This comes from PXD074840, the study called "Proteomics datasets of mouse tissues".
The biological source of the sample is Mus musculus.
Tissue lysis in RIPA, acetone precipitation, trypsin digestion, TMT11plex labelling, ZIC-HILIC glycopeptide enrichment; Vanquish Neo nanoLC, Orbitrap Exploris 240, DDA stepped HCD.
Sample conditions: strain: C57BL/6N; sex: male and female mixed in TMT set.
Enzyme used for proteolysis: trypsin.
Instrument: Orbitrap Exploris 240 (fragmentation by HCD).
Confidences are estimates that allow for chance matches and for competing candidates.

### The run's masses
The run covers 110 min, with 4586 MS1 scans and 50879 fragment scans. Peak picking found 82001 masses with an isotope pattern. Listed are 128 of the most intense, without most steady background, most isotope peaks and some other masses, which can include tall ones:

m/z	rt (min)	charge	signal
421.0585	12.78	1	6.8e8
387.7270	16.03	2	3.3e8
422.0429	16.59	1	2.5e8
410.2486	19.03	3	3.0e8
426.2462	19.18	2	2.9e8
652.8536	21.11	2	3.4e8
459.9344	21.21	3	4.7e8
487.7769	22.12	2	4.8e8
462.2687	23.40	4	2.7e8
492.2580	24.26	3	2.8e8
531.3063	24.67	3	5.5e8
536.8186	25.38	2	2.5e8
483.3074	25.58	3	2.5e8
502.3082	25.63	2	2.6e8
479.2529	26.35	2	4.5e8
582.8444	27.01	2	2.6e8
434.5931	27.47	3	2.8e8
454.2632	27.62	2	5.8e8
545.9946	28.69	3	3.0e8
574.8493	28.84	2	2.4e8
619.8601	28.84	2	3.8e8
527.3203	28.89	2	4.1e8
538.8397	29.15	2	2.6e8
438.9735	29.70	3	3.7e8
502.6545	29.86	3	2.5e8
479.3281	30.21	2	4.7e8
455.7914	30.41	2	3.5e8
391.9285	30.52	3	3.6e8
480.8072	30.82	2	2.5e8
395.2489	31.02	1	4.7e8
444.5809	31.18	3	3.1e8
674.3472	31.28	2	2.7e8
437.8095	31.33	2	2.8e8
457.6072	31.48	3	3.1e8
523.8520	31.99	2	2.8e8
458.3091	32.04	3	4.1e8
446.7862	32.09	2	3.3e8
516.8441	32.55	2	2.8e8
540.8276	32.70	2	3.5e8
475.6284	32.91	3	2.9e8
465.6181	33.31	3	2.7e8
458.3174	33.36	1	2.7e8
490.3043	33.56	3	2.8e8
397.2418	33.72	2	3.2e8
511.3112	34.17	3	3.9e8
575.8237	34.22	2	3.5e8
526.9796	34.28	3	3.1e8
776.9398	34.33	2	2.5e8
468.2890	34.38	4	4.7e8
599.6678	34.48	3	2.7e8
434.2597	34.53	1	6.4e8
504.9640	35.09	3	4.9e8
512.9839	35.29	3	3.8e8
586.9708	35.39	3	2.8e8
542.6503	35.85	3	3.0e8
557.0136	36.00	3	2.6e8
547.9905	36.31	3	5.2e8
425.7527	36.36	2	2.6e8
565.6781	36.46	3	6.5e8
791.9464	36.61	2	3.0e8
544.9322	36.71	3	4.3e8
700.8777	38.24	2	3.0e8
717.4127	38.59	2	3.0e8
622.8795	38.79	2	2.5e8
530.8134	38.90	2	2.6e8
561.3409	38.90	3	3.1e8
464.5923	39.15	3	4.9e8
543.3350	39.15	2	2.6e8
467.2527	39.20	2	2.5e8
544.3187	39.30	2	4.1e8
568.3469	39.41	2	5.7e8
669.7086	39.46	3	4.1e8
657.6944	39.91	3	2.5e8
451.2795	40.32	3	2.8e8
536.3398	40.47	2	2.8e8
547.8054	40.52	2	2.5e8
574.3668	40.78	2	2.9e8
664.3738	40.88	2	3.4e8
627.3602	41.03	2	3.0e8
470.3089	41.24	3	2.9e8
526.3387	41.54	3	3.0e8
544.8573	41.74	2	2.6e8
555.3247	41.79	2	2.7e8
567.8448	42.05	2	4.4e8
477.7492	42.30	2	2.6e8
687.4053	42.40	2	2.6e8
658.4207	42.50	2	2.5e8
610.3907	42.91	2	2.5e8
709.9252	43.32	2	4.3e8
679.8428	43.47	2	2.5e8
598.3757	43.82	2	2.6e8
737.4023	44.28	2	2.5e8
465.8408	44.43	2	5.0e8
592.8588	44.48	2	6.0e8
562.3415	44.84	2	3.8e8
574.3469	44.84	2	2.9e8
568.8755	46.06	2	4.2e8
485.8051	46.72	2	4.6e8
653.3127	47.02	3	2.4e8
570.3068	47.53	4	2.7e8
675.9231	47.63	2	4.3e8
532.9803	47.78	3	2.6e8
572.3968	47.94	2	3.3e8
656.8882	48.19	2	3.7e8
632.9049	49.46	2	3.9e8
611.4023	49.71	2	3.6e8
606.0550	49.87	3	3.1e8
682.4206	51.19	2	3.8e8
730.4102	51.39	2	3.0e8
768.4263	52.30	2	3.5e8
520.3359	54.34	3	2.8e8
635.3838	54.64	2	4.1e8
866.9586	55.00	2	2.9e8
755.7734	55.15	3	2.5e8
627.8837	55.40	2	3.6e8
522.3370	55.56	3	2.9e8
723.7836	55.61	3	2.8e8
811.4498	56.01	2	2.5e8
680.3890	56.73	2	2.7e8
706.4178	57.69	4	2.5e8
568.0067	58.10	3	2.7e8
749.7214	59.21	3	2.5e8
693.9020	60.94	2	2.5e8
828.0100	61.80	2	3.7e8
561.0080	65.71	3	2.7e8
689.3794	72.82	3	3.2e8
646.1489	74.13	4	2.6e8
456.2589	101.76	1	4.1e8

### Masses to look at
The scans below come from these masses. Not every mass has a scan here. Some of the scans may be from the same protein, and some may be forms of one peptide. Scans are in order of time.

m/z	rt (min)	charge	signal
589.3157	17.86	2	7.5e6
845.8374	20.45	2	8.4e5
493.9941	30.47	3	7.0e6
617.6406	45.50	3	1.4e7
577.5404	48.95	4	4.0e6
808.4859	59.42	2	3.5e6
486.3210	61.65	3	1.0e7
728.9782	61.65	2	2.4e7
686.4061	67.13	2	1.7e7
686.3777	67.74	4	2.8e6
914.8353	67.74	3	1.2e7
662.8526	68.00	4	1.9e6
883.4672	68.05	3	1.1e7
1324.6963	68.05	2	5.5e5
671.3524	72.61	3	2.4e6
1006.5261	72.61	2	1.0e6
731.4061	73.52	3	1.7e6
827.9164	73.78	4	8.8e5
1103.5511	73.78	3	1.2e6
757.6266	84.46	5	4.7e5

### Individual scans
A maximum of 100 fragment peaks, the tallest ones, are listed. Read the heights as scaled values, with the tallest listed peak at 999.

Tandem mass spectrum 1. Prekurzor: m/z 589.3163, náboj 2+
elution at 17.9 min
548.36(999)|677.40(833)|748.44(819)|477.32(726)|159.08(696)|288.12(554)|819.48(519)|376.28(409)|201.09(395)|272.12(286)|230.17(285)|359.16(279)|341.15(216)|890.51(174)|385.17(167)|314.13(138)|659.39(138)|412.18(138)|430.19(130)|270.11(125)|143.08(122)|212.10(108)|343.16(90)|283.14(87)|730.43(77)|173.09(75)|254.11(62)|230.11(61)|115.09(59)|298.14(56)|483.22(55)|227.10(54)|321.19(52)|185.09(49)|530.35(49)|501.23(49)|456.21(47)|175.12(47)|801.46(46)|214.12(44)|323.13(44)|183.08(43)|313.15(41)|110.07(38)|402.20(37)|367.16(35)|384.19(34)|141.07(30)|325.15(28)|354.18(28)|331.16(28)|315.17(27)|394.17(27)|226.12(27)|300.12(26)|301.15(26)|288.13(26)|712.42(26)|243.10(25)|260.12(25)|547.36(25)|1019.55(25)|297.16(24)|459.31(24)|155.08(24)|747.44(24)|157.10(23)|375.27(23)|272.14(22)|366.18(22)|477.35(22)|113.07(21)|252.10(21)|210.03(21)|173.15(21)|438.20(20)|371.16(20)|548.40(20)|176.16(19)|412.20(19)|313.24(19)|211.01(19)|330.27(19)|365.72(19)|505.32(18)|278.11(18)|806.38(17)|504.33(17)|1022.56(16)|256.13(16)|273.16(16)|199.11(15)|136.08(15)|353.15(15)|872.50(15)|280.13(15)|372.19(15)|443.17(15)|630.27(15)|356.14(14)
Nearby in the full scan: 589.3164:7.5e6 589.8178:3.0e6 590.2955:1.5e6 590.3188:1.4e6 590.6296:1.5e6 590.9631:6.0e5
Identified fragments:
y1+ +K(+229.16) 376.28
y2+ +T 477.32
y3+ +A 548.36
y4+ +E 677.40
y5+ +A 748.44
y6+ +A 819.48
y7+ +A 890.51
y8+ +E 1019.55
b2+ +SA 159.08
b3+ +E 288.12
b4+ +A 359.16
b5+ +A 430.19
b6+ +A 501.23
b7+ +E 630.27
y2-H2O+ 459.31
y3-H2O+ 530.35
y4-H2O+ 659.39
y5-H2O+ 730.43
y5-H2O++ 365.72
y6-H2O+ 801.46
y7-H2O+ 872.50
b2-H2O+ 141.07
b3-H2O+ 270.11
b4-H2O+ 341.15
b5-H2O+ 412.18
b6-H2O+ 483.22
a3+ 260.12
a4+ 331.16
a5+ 402.20
int(AA-CO) 115.09
int(AA) 143.08
int(AT-H2O) 155.08
int(AT) 173.09
int(AE-H2O) 183.08
int(AE) 201.09
int(AAA) 214.12
int(AEA-H2O) 254.11
int(AEA) 272.12
int(AEAA) 343.16
whole tag 230.17
Peptide candidates:
1. SAEAAAEATK(+229.16) (secure, 99%)
From: Triokinase/FMN cyclase (Tkfc, Q8VC30)

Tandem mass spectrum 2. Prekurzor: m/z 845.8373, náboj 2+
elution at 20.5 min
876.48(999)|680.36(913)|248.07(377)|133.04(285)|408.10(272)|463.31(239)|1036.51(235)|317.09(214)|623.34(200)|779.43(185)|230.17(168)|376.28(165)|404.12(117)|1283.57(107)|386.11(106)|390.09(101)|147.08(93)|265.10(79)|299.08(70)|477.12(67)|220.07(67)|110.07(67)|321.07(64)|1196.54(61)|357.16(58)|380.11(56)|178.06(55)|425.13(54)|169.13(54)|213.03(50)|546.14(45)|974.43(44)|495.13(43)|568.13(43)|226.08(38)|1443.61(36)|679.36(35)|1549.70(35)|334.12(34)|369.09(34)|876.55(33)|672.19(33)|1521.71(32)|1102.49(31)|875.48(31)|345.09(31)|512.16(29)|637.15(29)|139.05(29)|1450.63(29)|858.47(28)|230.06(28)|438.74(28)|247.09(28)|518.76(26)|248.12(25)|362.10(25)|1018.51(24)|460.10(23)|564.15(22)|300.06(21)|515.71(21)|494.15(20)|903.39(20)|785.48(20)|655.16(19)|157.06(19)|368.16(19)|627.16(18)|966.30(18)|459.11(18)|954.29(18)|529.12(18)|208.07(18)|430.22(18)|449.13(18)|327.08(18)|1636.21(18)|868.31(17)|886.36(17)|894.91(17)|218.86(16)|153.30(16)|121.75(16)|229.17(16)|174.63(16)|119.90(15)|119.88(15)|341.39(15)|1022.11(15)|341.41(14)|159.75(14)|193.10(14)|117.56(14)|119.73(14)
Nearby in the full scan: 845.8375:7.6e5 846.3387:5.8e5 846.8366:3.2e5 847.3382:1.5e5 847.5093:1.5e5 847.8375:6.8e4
Identified fragments:
y1+ +K(+229.16) 376.28
y2+ +S 463.31
y3+ +C(+57.02) 623.34
y4+ +G 680.36
y5+ +V 779.43
y6+ +P 876.48
y6++ 438.74
y7+ +C(+57.02) 1036.51
y7++ 518.76
y8+ +C(+57.02) 1196.54
y9+ +S 1283.57
y10+ +C(+57.02) 1443.61
b2+ +SC(+57.02) 248.07
b3+ +C(+57.02) 408.10
b4+ +S 495.13
b5+ +C(+57.02) 655.16
y6-H2O+ 858.47
y7-H2O+ 1018.51
b2-H2O+ 230.06
b3-H2O+ 390.09
b4-H2O+ 477.12
b5-H2O+ 637.15
a2+ 220.07
a3+ 380.11
a5+ 627.16
int(C(+57.02)C(+57.02)) 321.07
int(C(+57.02)PV) 357.16
int(C(+57.02)C(+57.02)SC(+57.02)) 568.13
immonium C(cam) 133.04
whole tag 230.17
Peptide candidates:
1. SC(+57.02)C(+57.02)SC(+57.02)C(+57.02)PVGC(+57.02)SK(+229.16) (secure, 99%)
From: Metallothionein-1 (Mt1, P02802)

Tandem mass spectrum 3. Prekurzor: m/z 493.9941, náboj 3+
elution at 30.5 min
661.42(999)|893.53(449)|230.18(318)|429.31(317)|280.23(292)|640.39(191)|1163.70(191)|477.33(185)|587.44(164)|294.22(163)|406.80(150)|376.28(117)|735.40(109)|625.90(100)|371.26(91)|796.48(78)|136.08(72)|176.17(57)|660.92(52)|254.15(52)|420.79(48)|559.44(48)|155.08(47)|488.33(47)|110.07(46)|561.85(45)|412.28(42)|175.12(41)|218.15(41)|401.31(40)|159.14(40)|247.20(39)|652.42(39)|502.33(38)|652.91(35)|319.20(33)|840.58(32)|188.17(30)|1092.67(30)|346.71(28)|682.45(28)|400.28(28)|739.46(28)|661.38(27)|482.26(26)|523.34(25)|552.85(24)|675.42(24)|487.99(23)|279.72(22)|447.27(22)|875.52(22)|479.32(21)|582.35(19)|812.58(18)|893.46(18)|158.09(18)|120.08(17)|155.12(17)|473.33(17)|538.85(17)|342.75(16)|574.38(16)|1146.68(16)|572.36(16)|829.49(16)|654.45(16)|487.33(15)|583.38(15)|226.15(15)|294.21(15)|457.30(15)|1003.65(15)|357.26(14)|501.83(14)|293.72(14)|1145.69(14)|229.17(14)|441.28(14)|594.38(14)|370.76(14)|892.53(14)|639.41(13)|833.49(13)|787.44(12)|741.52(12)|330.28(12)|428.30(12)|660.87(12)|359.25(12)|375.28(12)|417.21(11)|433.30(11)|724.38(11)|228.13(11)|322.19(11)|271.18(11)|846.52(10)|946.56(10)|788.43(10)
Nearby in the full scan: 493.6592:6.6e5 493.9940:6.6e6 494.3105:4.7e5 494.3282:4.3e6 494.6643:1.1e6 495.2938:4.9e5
Identified fragments:
y1+ +K(+229.16) 376.28
y2+ +T 477.33
y3+ +Y 640.39
y4+ +V 739.46
y5+ +G 796.48
y6+ +P 893.53
y6++ 447.27
b1+ +(+229.16)-K(+229.16) 587.44
b1++ 294.22
b2++ +P 342.75
b3+ +G 741.52
b3++ 371.26
b4+ +V 840.58
b4++ 420.79
b5+ +Y 1003.65
b5++ 502.33
b6++ +T 552.85
y1-NH3+ 359.25
y6-H2O+ 875.52
b4-NH3++ 412.28
a1+ 559.44
a4+ 812.58
prec-H2O+++ 487.99
immonium Y 136.08
Peptide candidates:
1. (+229.16)-K(+229.16)PGVYTK(+229.16) (probable, 90%)
From: Trypsin (P00761, Sus scrofa) (or a close relative), a common contaminant

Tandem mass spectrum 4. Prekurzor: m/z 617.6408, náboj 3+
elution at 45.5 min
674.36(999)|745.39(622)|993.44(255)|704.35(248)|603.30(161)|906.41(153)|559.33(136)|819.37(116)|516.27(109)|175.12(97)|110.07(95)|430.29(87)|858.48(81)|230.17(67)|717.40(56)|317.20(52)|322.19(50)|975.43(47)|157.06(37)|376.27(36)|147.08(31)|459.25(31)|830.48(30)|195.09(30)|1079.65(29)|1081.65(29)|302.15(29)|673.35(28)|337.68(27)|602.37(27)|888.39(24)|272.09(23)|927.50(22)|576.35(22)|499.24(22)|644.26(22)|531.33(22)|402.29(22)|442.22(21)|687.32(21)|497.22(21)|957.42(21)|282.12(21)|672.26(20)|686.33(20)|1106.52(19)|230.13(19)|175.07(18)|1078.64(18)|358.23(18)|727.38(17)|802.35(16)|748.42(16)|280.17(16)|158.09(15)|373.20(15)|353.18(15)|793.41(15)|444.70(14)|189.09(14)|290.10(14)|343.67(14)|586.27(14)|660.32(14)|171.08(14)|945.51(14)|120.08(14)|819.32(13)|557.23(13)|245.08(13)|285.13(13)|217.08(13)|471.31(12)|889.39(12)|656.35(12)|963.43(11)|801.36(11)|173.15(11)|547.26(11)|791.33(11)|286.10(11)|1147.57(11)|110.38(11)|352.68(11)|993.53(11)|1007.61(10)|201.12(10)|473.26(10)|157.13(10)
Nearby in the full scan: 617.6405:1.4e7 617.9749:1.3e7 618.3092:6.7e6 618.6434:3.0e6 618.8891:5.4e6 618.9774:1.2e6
Identified fragments:
y1+ +R 175.12
y2+ +F 322.19
y3+ +H 459.25
y3++ 230.13
y4+ +G 516.27
y5+ +S 603.30
y5++ 302.15
y6+ +T 704.35
y6++ 352.68
y7+ +D 819.37
y8+ +S 906.41
y9+ +S 993.44
y9++ 497.22
y10+ +L 1106.52
b1+ +(+229.16)-S 317.20
b2+ +L 430.29
b3+ +E 559.33
b4+ +D 674.36
b5+ +A 745.39
b6+ +L 858.48
b7+ +S 945.51
b9+ +SD 1147.57
y1-NH3+ 158.09
y3-NH3+ 442.22
y4-NH3+ 499.24
y5-NH3+ 586.27
y6-H2O+ 686.33
y6-NH3+ 687.32
y6-H2O++ 343.67
y7-H2O+ 801.36
y7-NH3+ 802.35
y8-H2O+ 888.39
y8-NH3+ 889.39
y8-H2O++ 444.70
y9-H2O+ 975.43
b4-H2O+ 656.35
b5-H2O+ 727.38
b7-H2O+ 927.50
a2+ 402.29
a3+ 531.33
a5+ 717.40
a6+ 830.48
int(SS-CO) 147.08
int(SS-H2O) 157.06
int(TS-H2O) 171.08
int(SS) 175.07
int(TS) 189.09
int(GH) 195.09
int(LS) 201.12
int(DT) 217.08
int(ED) 245.08
int(SSD-H2O) 272.09
int(SGH) 282.12
int(HF) 285.13
int(SSD) 290.10
immonium H 110.07
immonium F 120.08
whole tag 230.17
Peptide candidates:
1. (+229.16)-SLEDALSSDTSGHFR (secure, 99%)
From: Annexin A6 (Anxa6, P14824)

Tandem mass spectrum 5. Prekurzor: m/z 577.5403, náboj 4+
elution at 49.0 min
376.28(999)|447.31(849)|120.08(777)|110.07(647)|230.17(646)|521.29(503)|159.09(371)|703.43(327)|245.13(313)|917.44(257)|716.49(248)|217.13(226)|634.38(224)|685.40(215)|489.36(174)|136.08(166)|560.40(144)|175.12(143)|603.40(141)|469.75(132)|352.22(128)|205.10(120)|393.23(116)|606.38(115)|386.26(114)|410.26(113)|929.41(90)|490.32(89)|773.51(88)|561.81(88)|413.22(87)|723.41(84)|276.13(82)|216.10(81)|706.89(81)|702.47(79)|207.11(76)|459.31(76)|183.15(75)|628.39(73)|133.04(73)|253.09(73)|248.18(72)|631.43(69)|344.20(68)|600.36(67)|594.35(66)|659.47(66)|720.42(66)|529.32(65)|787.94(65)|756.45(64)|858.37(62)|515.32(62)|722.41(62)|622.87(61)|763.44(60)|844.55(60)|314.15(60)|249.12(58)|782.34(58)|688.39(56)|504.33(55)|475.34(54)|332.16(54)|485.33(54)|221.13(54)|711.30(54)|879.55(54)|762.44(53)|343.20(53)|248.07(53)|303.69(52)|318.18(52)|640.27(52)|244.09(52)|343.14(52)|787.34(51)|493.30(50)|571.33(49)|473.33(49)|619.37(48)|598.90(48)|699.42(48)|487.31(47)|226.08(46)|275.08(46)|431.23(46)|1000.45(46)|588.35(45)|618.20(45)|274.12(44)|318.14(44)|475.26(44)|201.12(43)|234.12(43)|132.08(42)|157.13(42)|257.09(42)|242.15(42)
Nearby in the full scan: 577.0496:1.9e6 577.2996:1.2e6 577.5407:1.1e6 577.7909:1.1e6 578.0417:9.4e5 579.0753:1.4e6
Identified fragments: none made
Peptide candidates: no reliable match

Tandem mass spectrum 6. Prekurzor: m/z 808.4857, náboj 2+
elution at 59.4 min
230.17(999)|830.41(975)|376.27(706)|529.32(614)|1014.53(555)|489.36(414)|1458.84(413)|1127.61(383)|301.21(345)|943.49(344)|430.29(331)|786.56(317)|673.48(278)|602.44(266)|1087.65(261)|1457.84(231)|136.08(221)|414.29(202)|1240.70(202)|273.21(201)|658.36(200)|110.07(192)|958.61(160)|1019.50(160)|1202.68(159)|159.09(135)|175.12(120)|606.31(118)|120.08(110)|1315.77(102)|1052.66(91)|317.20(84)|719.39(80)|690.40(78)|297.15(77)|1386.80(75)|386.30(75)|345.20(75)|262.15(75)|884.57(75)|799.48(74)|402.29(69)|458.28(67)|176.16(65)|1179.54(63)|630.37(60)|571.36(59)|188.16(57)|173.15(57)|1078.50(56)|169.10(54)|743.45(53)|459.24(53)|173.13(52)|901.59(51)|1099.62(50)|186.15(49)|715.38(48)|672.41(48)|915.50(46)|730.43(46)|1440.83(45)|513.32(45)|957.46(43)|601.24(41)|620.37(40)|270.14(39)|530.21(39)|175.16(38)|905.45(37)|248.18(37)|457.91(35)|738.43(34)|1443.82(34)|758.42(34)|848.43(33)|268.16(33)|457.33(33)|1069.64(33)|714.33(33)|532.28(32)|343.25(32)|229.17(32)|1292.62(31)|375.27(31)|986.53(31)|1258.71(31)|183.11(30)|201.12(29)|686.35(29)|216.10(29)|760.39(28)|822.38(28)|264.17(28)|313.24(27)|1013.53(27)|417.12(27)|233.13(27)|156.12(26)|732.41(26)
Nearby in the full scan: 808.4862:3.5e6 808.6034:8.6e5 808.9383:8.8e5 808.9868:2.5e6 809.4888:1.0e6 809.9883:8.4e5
Identified fragments:
y1+ +K(+229.16) 376.27
y2+ +L 489.36
y3+ +L 602.44
y4+ +A 673.48
y5+ +I 786.56
y6+ +D 901.59
y7+ +G 958.61
y8+ +E 1087.65
y9+ +D 1202.68
y10+ +L 1315.77
b1+ +(+229.16)-A 301.21
b2+ +L 414.29
b3+ +D 529.32
b4+ +E 658.36
b5+ +G 715.38
b6+ +D 830.41
b7+ +I 943.49
b8+ +A 1014.53
b9+ +L 1127.61
b10+ +L 1240.70
y8-H2O+ 1069.64
a1+ 273.21
a2+ 386.30
a4+ 630.37
a7+ 915.50
a8+ 986.53
a9+ 1099.62
prec-H2O++ 799.48
int(DEGD) 417.12
whole tag 230.17
Peptide candidates:
1. (+229.16)-ALDEGDIALLK(+229.16) (secure, 99%)
From: 26S proteasome regulatory subunit 7 (Psmc2, P46471)

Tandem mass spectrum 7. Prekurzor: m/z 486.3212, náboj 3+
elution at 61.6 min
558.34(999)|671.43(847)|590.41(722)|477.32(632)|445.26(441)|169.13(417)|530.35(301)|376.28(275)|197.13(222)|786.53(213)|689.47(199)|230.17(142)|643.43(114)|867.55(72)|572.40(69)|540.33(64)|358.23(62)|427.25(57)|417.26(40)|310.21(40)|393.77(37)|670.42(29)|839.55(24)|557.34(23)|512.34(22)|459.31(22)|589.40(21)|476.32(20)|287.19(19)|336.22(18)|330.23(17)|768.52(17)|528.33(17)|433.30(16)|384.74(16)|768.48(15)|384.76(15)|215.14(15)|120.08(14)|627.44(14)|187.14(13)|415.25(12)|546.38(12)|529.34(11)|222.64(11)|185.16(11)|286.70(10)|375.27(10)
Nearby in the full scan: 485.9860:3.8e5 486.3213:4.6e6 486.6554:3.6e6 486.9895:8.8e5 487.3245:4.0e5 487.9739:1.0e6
Identified fragments:
y1+ +K(+229.16) 376.28
y2+ +T 477.32
y3+ +L 590.41
y4+ +V 689.47
y5+ +P 786.53
y5++ 393.77
b1+ +(+229.16)-G 287.19
b2+ +A 358.23
b3+ +S 445.26
b4+ +L 558.34
b5+ +L 671.43
b6+ +P 768.48
b7+ +V 867.55
y2-H2O+ 459.31
y3-H2O+ 572.40
y3-H2O++ 286.70
y5-H2O+ 768.52
y5-H2O++ 384.76
b3-H2O+ 427.25
b4-H2O+ 540.33
a2+ 330.23
a3+ 417.26
a4+ 530.35
a5+ 643.43
a7+ 839.55
int(PV-CO) 169.13
int(LT-CO) 187.14
int(PV) 197.13
int(LT) 215.14
int(LPV) 310.21
whole tag 230.17
Peptide candidates:
1. (+229.16)-GASLLPVLTK(+229.16) (secure, 99%)
From: Triokinase/FMN cyclase (Tkfc, Q8VC30)

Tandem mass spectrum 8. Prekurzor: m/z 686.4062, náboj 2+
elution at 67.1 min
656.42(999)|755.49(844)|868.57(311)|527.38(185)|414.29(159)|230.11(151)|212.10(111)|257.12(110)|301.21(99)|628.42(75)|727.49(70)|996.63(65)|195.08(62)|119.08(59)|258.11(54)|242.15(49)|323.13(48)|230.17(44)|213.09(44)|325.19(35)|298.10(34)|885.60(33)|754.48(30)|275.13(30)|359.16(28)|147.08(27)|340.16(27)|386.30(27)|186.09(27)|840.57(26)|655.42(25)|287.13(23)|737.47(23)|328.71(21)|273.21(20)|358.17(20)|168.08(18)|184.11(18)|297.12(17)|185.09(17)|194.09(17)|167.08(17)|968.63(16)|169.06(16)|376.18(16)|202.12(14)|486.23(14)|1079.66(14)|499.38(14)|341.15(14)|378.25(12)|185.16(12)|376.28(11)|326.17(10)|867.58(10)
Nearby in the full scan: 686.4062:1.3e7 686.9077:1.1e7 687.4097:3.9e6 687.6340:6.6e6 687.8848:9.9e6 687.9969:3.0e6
Identified fragments:
y2+ +GA 147.08
y3+ +Q 275.13
y4+ +T 376.18
b1+ +(+229.16)-A 301.21
b2+ +I 414.29
b3+ +L 527.38
b4+ +E 656.42
b5+ +V 755.49
b6+ +L 868.57
b7+ +Q 996.63
y3-H2O+ 257.12
y3-NH3+ 258.11
y4-H2O+ 358.17
y4-NH3+ 359.16
y5-H2O+ 486.23
b5-H2O+ 737.47
b8-H2O+ 1079.66
a1+ 273.21
a2+ 386.30
a3+ 499.38
a4+ 628.42
a5+ 727.49
a6+ 840.57
a7+ 968.63
int(QG) 186.09
int(QT-CO) 202.12
int(QT-H2O) 212.10
int(QT) 230.11
int(LQ) 242.15
int(TQG) 287.13
whole tag 230.17
Peptide candidates:
1. (+229.16)-AILEVLQTQGA (secure, 99%)
From: Triokinase/FMN cyclase (Tkfc, Q8VC30)

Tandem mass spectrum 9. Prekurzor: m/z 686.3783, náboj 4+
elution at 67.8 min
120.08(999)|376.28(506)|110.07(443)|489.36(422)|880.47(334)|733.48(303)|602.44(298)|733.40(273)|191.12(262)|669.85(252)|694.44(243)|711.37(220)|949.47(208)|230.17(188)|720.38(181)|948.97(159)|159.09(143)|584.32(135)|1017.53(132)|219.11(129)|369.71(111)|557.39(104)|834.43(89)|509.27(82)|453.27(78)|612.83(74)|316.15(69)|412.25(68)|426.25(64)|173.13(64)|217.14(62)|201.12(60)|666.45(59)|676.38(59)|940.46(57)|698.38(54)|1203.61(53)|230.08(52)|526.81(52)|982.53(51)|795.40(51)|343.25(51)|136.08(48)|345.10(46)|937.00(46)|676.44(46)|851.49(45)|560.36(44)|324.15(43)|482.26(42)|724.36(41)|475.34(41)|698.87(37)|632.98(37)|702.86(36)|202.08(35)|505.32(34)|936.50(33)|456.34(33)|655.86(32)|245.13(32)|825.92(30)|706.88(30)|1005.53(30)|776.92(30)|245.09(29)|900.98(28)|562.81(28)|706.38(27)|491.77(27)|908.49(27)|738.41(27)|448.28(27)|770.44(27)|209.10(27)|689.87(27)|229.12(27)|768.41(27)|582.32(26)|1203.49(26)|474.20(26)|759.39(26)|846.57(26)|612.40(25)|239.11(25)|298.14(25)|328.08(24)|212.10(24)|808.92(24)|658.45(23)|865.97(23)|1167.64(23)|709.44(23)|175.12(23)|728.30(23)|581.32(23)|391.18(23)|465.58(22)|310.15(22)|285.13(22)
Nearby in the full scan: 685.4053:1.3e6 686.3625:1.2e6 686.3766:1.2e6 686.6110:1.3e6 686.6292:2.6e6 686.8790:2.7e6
Identified fragments:
y1+ +K(+229.16) 376.28
y2+ +I 489.36
y3+ +L 602.44
y4+ +M 733.48
y5+ +I 846.57
b1+ +(+229.16)-I 343.25
b2+ +I 456.34
b3+ +T 557.39
b4+ +H 694.44
b6++ +PN 453.27
b7++ +F 526.81
b8+ +N(+0.98) 1167.64
b8++ 584.32
b9++ +G 612.83
b10++ +N 669.85
b11++ +T 720.38
b12++ +L 776.92
b13++ +D 834.43
b15++ +ND 948.97
b4-H2O+ 676.44
b11-H2O++ 711.37
b13-NH3++ 825.92
b15-NH3++ 940.46
a4+ 666.45
int(LD-CO) 201.12
int(DN-CO) 202.08
int(PN) 212.10
int(IM-CO) 217.14
int(LD) 229.12
int(DN) 230.08
int(TH) 239.11
int(IM) 245.13
int(DND) 345.10
int(PNFN(+0.98)) 474.20
immonium H 110.07
immonium F 120.08
whole tag 230.17
b15++ M+1 949.47
Peptide candidates:
1. (+229.16)-IITHPNFN(+0.98)GNTLDNDIMLIK(+229.16) (secure, 99%)
From: Trypsin (P00761, Sus scrofa), a common contaminant

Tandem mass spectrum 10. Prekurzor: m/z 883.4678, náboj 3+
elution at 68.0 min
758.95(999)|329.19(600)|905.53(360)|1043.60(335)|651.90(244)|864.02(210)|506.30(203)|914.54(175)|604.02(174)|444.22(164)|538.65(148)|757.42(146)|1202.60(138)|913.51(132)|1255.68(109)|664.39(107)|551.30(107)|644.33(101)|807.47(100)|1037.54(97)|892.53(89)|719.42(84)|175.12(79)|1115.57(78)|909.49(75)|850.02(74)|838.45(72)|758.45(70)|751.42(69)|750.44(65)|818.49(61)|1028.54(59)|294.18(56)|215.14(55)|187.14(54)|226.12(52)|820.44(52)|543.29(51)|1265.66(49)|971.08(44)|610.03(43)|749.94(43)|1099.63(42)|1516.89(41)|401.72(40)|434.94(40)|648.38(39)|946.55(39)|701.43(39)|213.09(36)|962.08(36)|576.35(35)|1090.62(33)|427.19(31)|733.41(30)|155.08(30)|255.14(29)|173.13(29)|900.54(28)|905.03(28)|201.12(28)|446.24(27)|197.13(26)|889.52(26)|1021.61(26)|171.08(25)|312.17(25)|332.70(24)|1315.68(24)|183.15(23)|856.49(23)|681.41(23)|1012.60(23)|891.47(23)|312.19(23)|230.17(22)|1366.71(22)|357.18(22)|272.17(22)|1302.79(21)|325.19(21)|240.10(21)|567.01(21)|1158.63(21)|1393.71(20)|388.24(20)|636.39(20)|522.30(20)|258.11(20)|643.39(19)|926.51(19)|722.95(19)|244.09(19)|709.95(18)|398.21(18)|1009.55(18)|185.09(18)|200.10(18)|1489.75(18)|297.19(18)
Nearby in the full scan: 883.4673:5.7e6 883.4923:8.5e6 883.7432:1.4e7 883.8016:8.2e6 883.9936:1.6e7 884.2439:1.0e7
Identified fragments:
y1+ +R 175.12
y6+ 648.38
y7+ +A 719.42
y8+ +V 818.49
y9+ +A 889.52
y10+ +G 946.55
y11+ +P 1043.60
y11++ 522.30
y12+ +D 1158.63
y13+ +P 1255.68
b2+ +(+229.16)-AS 388.24
b3+ +Y 551.30
b4+ +I 664.39
b5+ +S 751.42
b6+ +S 838.45
b7+ +A 909.49
b8+ +Q 1037.54
b10+ +LD 1265.66
b11+ +Q 1393.71
y14-NH3+ 1366.71
b5-H2O+ 733.41
b6-H2O+ 820.44
b7-H2O+ 891.47
a4+ 636.39
a8+ 1009.55
int(PGA) 226.12
int(PGAV) 325.19
int(QLD) 357.18
whole tag 230.17
Peptide candidates:
1. (+229.16)-ASYISSAQLDQPDPGAVAAAAIFR (secure, 99%)
From: Triokinase/FMN cyclase (Tkfc, Q8VC30)

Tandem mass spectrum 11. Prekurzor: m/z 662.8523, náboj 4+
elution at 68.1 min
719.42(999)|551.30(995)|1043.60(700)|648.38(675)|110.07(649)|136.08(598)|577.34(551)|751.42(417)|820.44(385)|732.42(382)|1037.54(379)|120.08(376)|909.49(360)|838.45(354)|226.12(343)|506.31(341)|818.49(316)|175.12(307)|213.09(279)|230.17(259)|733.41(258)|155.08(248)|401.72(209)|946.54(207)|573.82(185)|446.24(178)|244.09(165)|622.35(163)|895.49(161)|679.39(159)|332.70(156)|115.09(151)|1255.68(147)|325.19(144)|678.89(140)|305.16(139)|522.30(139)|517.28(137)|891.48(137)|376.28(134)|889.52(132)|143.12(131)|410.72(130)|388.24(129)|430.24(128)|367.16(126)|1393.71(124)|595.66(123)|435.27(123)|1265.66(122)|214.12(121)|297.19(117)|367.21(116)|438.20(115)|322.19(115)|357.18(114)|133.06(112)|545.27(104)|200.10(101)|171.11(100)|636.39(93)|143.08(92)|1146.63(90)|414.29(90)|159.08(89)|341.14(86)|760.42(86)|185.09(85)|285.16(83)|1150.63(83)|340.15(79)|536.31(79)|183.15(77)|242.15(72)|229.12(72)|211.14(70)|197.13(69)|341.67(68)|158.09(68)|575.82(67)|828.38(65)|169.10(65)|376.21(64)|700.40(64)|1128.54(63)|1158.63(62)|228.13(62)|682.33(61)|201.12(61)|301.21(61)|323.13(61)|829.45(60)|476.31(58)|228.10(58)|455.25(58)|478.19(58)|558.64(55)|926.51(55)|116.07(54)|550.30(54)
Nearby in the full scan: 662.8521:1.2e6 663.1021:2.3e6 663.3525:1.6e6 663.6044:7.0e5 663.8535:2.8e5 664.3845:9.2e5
Same neutral mass as scan 10, in a different charge state and at about the same time. The peaks in common include that scan's y7+, y8+, y9+, y10+, y11+, y11++, y12+ and y13+.
Identified fragments:
y1+ +R 175.12
y2+ +F 322.19
y3+ +I 435.27
y4+ +A 506.31
y5+ +A 577.34
y6+ +A 648.38
y7+ +A 719.42
y8+ +V 818.49
y9+ +A 889.52
y10+ +G 946.54
y11+ +P 1043.60
y11++ 522.30
y12+ +D 1158.63
y13+ +P 1255.68
b1+ +(+229.16)-A 301.21
b2+ +S 388.24
b3+ +Y 551.30
b5+ +IS 751.42
b6+ +S 838.45
b7+ +A 909.49
b8+ +Q 1037.54
b9+ +L 1150.63
b10+ +D 1265.66
b11+ +Q 1393.71
y1-NH3+ 158.09
y2-NH3+ 305.16
b5-H2O+ 733.41
b6-H2O+ 820.44
b7-H2O+ 891.48
int(AA-CO) 115.09
int(AA) 143.08
int(AV-CO) 143.12
int(PG) 155.08
int(SA) 159.08
int(AV) 171.11
int(PD-CO) 185.09
int(AQ) 200.10
int(IS) 201.12
int(PD) 213.09
int(AAA) 214.12
int(QP) 226.12
int(GAV) 228.13
int(LD) 229.12
int(QL) 242.15
int(DQ) 244.09
int(AAAA) 285.16
int(PGAV) 325.19
int(DQP) 341.14
int(QLD) 357.18
int(PDPG) 367.16
int(QPDP) 438.20
immonium F 120.08
immonium Y 136.08
whole tag 230.17
Peptide candidates:
1. (+229.16)-ASYISSAQLDQPDPGAVAAAAIFR (secure, 99%)
From: Triokinase/FMN cyclase (Tkfc, Q8VC30)

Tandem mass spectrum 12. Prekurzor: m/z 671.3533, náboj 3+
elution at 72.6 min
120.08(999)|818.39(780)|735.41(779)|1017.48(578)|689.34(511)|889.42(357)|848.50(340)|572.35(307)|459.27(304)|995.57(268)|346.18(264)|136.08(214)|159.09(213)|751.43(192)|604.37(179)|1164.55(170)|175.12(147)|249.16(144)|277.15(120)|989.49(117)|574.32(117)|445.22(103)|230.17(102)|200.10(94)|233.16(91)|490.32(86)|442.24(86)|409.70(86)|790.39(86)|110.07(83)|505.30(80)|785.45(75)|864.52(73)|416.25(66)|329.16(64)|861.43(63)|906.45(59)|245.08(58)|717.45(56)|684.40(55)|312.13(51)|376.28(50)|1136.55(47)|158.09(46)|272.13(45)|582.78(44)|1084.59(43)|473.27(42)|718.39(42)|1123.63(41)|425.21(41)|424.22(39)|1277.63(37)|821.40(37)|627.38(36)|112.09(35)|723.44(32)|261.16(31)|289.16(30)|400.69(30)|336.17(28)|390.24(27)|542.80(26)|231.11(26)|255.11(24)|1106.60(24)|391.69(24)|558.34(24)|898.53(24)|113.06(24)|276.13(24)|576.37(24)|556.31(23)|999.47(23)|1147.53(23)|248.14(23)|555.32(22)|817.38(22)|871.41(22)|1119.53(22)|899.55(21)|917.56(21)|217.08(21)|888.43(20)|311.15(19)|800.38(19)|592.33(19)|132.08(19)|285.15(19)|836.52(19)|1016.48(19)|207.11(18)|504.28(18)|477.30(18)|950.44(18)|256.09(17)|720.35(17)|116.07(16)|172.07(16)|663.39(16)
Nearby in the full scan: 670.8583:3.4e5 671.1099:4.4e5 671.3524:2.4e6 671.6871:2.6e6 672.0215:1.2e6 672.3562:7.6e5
Identified fragments:
y1+ +R 175.12
y2+ +N 289.16
y3+ +G 346.18
y4+ +L 459.27
y5+ +I 572.35
y6+ +Y 735.41
y7+ +I 848.50
y8+ +F 995.57
y9+ +Q 1123.63
b1+ +(+229.16)-W 416.25
b2+ +G 473.27
b3+ +T 574.32
b4+ +D 689.34
b5+ +E 818.39
b6+ +A 889.42
b7+ +Q 1017.48
b8+ +F 1164.55
b9+ +I 1277.63
y1-NH3+ 158.09
y2-NH3+ 272.13
y3-NH3+ 329.16
y4-NH3+ 442.24
y5-NH3+ 555.32
y6-NH3+ 718.39
y9-NH3+ 1106.60
y14-NH3++ 790.39
b3-H2O+ 556.31
b5-H2O+ 800.38
b6-H2O+ 871.41
b7-H2O+ 999.47
b8-NH3+ 1147.53
a6+ 861.43
a7+ 989.49
a8+ 1136.55
int(GN) 172.07
int(AQ) 200.10
int(TD) 217.08
int(FI-CO) 233.16
int(DE) 245.08
int(QF-CO) 248.14
int(IY-CO) 249.16
int(FI) 261.16
int(QF) 276.13
int(IY) 277.15
int(LGN) 285.15
int(IYI) 390.24
int(FIY) 424.22
immonium R-NH3 112.09
immonium F 120.08
immonium Y 136.08
immonium W 159.09
whole tag 230.17
Peptide candidates:
1. (+229.16)-WGTDEAQFIYILGNR (secure, 99%)
From: Annexin A6 (Anxa6, P14824)

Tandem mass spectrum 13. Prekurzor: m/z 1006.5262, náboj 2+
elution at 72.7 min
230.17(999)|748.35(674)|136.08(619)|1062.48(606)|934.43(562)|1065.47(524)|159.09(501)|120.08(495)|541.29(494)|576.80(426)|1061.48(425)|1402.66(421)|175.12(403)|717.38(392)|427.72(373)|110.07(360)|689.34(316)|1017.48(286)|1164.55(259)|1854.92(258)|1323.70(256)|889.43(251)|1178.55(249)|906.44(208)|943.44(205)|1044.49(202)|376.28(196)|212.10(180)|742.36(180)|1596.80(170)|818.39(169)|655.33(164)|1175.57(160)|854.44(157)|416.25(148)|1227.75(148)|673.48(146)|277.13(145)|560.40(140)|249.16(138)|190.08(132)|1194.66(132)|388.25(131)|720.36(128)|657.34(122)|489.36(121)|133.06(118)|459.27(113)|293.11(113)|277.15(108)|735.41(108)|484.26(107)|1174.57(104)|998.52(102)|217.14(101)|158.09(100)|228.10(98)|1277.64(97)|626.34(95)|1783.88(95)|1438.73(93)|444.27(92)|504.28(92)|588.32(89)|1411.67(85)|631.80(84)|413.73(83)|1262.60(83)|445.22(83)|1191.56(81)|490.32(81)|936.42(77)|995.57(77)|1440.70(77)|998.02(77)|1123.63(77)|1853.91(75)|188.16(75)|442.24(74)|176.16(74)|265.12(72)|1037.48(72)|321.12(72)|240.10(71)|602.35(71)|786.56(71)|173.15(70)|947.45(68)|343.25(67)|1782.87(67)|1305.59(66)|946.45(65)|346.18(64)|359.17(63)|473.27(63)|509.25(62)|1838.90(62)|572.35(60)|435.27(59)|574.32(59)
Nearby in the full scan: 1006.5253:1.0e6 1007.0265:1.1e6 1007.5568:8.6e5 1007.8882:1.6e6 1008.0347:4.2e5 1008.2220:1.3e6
Same neutral mass as scan 12, at another charge and at about the same time. Shared peaks include scan 12's b9+, y1+, y3+, y4+, y5+, y6+, y8+ and y9+.
Identified fragments:
y1+ +R 175.12
y3+ +GN 346.18
y4+ +L 459.27
y5+ +I 572.35
y6+ +Y 735.41
y8+ +FI 995.57
y9+ +Q 1123.63
y10+ +A 1194.66
y11+ +E 1323.70
y12+ +D 1438.73
y14+ +GT 1596.80
b1+ +(+229.16)-W 416.25
b2+ +G 473.27
b3+ +T 574.32
b4+ +D 689.34
b5+ +E 818.39
b6+ +A 889.43
b7+ +Q 1017.48
b8+ +F 1164.55
b9+ +I 1277.64
b10+ +Y 1440.70
y1-NH3+ 158.09
y4-NH3+ 442.24
a1+ 388.25
prec-NH3++ 998.02
immonium F 120.08
immonium Y 136.08
immonium W 159.09
whole tag 230.17
prec-NH3++ M+1 998.52
Peptide candidates:
1. (+229.16)-WGTDEAQFIYILGNR (secure, 99%)
From: Annexin A6 (Anxa6, P14824)

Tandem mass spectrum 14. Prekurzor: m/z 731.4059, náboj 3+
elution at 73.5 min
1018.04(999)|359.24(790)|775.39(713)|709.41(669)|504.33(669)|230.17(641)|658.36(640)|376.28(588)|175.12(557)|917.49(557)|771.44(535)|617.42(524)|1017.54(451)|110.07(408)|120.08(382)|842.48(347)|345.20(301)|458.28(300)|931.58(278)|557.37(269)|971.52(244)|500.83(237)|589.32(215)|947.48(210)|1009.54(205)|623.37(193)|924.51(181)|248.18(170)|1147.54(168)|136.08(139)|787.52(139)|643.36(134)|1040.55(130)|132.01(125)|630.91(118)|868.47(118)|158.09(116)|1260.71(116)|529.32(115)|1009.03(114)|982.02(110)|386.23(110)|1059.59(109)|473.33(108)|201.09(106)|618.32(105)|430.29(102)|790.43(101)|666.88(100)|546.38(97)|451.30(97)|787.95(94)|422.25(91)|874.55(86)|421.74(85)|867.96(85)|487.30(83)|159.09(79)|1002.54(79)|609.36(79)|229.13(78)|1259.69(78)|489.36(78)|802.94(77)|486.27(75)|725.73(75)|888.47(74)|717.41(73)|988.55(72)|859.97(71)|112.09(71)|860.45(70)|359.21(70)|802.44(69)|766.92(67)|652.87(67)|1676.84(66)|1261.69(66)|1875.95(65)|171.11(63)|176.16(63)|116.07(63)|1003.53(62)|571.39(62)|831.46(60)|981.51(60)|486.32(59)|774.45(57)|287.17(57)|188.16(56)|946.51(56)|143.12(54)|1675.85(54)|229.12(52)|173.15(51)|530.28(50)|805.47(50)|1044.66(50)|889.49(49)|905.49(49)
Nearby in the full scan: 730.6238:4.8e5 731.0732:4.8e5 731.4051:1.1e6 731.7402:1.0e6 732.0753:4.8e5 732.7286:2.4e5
Identified fragments:
y1+ +R 175.12
y3+ +LA 359.24
y6+ +SGD 618.32
y8+ +EI 860.45
y9+ +S 947.48
y10++ +K(+229.16) 652.87
y11++ +L 709.41
y12++ +D 766.92
y13++ +A 802.44
y14++ +M 867.96
y15++ +L 924.51
b1+ +(+229.16)-D 345.20
b2+ +L 458.28
b3+ +M 589.32
b5+ +AD 775.39
b6+ +L 888.47
b7++ +K(+229.16) 623.37
b8++ +S 666.88
b10++ +EI 787.95
b11++ +S 831.46
b12++ +G 859.97
b13++ +D 917.49
y1-NH3+ 158.09
y2-NH3+ 229.13
a2+ 430.29
prec-NH3+++ 725.73
immonium R-NH3 112.09
whole tag 230.17
y13++ M+1 802.94
y14++ M+1 868.47
Peptide candidates:
1. (+229.16)-DLMADLK(+229.16)SEISGDLAR (secure, 99%)
From: Annexin A6 (Anxa6, P14824)

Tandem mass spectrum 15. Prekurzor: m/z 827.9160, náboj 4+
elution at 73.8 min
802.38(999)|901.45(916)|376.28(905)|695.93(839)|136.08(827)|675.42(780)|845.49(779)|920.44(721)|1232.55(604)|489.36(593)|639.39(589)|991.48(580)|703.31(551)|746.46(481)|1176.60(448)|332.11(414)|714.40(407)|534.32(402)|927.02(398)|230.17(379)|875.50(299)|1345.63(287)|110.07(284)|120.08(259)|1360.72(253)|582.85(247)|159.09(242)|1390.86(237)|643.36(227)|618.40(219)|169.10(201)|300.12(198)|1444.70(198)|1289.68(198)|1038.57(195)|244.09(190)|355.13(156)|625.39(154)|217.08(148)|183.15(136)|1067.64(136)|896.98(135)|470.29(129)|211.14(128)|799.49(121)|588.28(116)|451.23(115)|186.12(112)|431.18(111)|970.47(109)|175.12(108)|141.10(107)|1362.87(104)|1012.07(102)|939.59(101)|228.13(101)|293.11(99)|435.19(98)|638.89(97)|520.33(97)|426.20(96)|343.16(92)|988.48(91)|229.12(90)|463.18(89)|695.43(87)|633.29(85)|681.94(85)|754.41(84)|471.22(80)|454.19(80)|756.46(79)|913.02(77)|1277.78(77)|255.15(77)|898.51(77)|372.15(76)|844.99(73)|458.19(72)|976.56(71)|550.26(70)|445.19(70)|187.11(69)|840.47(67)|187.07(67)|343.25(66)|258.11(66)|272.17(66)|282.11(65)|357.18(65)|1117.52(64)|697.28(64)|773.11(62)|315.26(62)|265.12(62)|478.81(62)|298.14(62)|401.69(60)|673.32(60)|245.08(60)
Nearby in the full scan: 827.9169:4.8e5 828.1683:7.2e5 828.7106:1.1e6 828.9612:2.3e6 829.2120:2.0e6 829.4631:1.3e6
Identified fragments:
y1+ +K(+229.16) 376.28
y2+ +L 489.36
y3+ +E 618.40
y4+ +G 675.42
y5+ +A 746.46
y6+ +E 875.50
y7+ +Y 1038.57
b3+ +(+229.16)-END 588.28
b4+ +D 703.31
b5+ +V 802.38
b6+ +V 901.45
b7+ +S 988.48
b8+ +E 1117.52
b9+ +D 1232.55
b10+ +L 1345.63
b11+ +V 1444.70
b7-H2O+ 970.47
int(EAG) 258.11
int(SED) 332.11
int(QDV) 343.16
int(QDL) 357.18
int(QQD) 372.15
int(VSED) 431.18
int(SEDL) 445.19
int(DVQD) 458.19
int(VQQD) 471.22
immonium Y 136.08
whole tag 230.17
Peptide candidates:
1. (+229.16)-ENDDVVSEDLVQQDVQDLYEAGELK(+229.16) (secure, 99%)
From: Annexin A6 (Anxa6, P14824)

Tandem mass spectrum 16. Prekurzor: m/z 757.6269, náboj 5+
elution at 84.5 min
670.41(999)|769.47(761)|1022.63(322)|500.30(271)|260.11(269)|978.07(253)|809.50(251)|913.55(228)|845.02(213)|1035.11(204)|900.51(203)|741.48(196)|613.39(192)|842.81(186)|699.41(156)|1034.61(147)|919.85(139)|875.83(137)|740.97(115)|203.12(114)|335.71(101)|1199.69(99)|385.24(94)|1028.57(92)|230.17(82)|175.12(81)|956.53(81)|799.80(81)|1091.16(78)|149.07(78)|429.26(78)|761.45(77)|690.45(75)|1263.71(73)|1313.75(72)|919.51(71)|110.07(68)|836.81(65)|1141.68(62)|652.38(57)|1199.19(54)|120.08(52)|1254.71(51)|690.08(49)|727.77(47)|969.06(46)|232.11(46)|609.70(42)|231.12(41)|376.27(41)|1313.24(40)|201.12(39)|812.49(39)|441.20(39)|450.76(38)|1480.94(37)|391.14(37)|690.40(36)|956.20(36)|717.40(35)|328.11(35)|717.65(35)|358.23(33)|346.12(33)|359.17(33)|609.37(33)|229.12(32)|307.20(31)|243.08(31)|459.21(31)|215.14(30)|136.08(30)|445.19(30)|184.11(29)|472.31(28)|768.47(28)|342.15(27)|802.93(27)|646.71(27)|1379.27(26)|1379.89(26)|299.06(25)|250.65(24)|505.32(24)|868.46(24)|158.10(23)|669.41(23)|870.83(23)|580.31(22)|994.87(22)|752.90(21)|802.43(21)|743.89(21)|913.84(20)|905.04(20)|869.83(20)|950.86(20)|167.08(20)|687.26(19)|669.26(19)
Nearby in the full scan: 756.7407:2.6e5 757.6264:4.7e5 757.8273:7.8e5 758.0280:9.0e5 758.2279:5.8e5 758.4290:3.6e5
Identified fragments:
y1+ +R 175.12
y6+ 699.41
y7+ +L 812.49
y9+ +PL 1022.63
y10+ +K(+229.16) 1379.89
y10++ 690.45
y11+ +T 1480.94
y11++ 740.97
y12++ +H 809.50
y13++ +A 845.02
y14++ +H 913.55
y14+++ 609.37
y15++ +E 978.07
y15+++ 652.38
y16++ +I 1034.61
y16+++ 690.08
y17++ +L 1091.16
y17+++ 727.77
y18++ +T 1141.68
y18+++ 761.45
y19++ +D 1199.19
y19+++ 799.80
y20++ +E 1263.71
y20+++ 842.81
y21++ +V 1313.24
y21+++ 875.83
y22+++ +M 919.51
b1+ +(+229.16)-Q 358.23
b2+ +A 429.26
b3+ +A 500.30
b4+ +L 613.39
b5+ +G 670.41
b6+ +V 769.47
b7+ +M 900.51
b8+ +Q 1028.57
y14-NH3++ 905.04
y15-H2O++ 969.06
y20-H2O++ 1254.71
a3+ 472.31
a6+ 741.48
int(VE-CO) 201.12
int(VM-CO) 203.12
int(TL) 215.14
int(VE) 229.12
int(VM) 231.12
int(MQ-CO) 232.11
int(MQ) 260.11
int(EDT-H2O) 328.11
int(EDT) 346.12
int(VMQ) 359.17
int(MQM) 391.14
int(VEDT) 445.19
int(EDTL) 459.21
immonium H 110.07
whole tag 230.17
y14+++ M+1 609.70
y22+++ M+1 919.85
y16++ M+1 1035.11
y19++ M+1 1199.69
y21++ M+1 1313.75
Peptide candidates:
1. (+229.16)-QAALGVMQMVEDTLIEHAHTK(+229.16)PLLPSQLVR (secure, 99%)
From: Insulin-degrading enzyme (Ide, Q9JHR7)

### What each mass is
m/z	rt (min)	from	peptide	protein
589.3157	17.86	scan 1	SAEAAAEATK(+229.16)	Tkfc
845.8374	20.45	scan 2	SC(+57.02)C(+57.02)SC(+57.02)C(+57.02)PVGC(+57.02)SK(+229.16)	Mt1
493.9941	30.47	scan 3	(+229.16)-K(+229.16)PGVYTK(+229.16)	Trypsin (P00761) of Sus scrofa (or a close relative), a contaminant
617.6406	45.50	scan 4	(+229.16)-SLEDALSSDTSGHFR	Anxa6
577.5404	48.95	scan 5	unassigned	-
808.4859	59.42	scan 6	(+229.16)-ALDEGDIALLK(+229.16)	Psmc2
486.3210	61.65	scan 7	(+229.16)-GASLLPVLTK(+229.16)	Tkfc
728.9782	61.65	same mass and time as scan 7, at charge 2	(+229.16)-GASLLPVLTK(+229.16)	Tkfc
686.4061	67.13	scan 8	(+229.16)-AILEVLQTQGA	Tkfc
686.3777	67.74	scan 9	(+229.16)-IITHPNFN(+0.98)GNTLDNDIMLIK(+229.16)	Trypsin (P00761) of Sus scrofa, a contaminant
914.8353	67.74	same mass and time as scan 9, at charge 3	(+229.16)-IITHPNFN(+0.98)GNTLDNDIMLIK(+229.16)	Trypsin (P00761) of Sus scrofa, a contaminant
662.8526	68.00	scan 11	(+229.16)-ASYISSAQLDQPDPGAVAAAAIFR	Tkfc
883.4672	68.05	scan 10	(+229.16)-ASYISSAQLDQPDPGAVAAAAIFR	Tkfc
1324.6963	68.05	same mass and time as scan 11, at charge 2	(+229.16)-ASYISSAQLDQPDPGAVAAAAIFR	Tkfc
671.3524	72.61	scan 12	(+229.16)-WGTDEAQFIYILGNR	Anxa6
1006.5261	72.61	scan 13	(+229.16)-WGTDEAQFIYILGNR	Anxa6
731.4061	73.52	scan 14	(+229.16)-DLMADLK(+229.16)SEISGDLAR	Anxa6
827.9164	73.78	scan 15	(+229.16)-ENDDVVSEDLVQQDVQDLYEAGELK(+229.16)	Anxa6
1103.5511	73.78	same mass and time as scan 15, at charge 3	(+229.16)-ENDDVVSEDLVQQDVQDLYEAGELK(+229.16)	Anxa6
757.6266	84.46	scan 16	(+229.16)-QAALGVMQMVEDTLIEHAHTK(+229.16)PLLPSQLVR	Ide

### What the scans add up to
- Scans 1, 7, 8, 10 and 11: 4 peptides of Triokinase/FMN cyclase (Tkfc, Q8VC30). These scans cover residues 513-522, 526-535 and 544-578 of its 578 residues.
- Scans 3 and 9: 2 peptides of Trypsin (P00761, Sus scrofa), a common contaminant. These scans cover residues 78-97 and 210-216 of its 231 residues. 1 of the peptides could also come from a close relative.
- Scans 4, 12, 13, 14 and 15: 4 peptides of Annexin A6 (Anxa6, P14824). These scans cover residues 167-206, 412-427 and 484-498 of its 673 residues.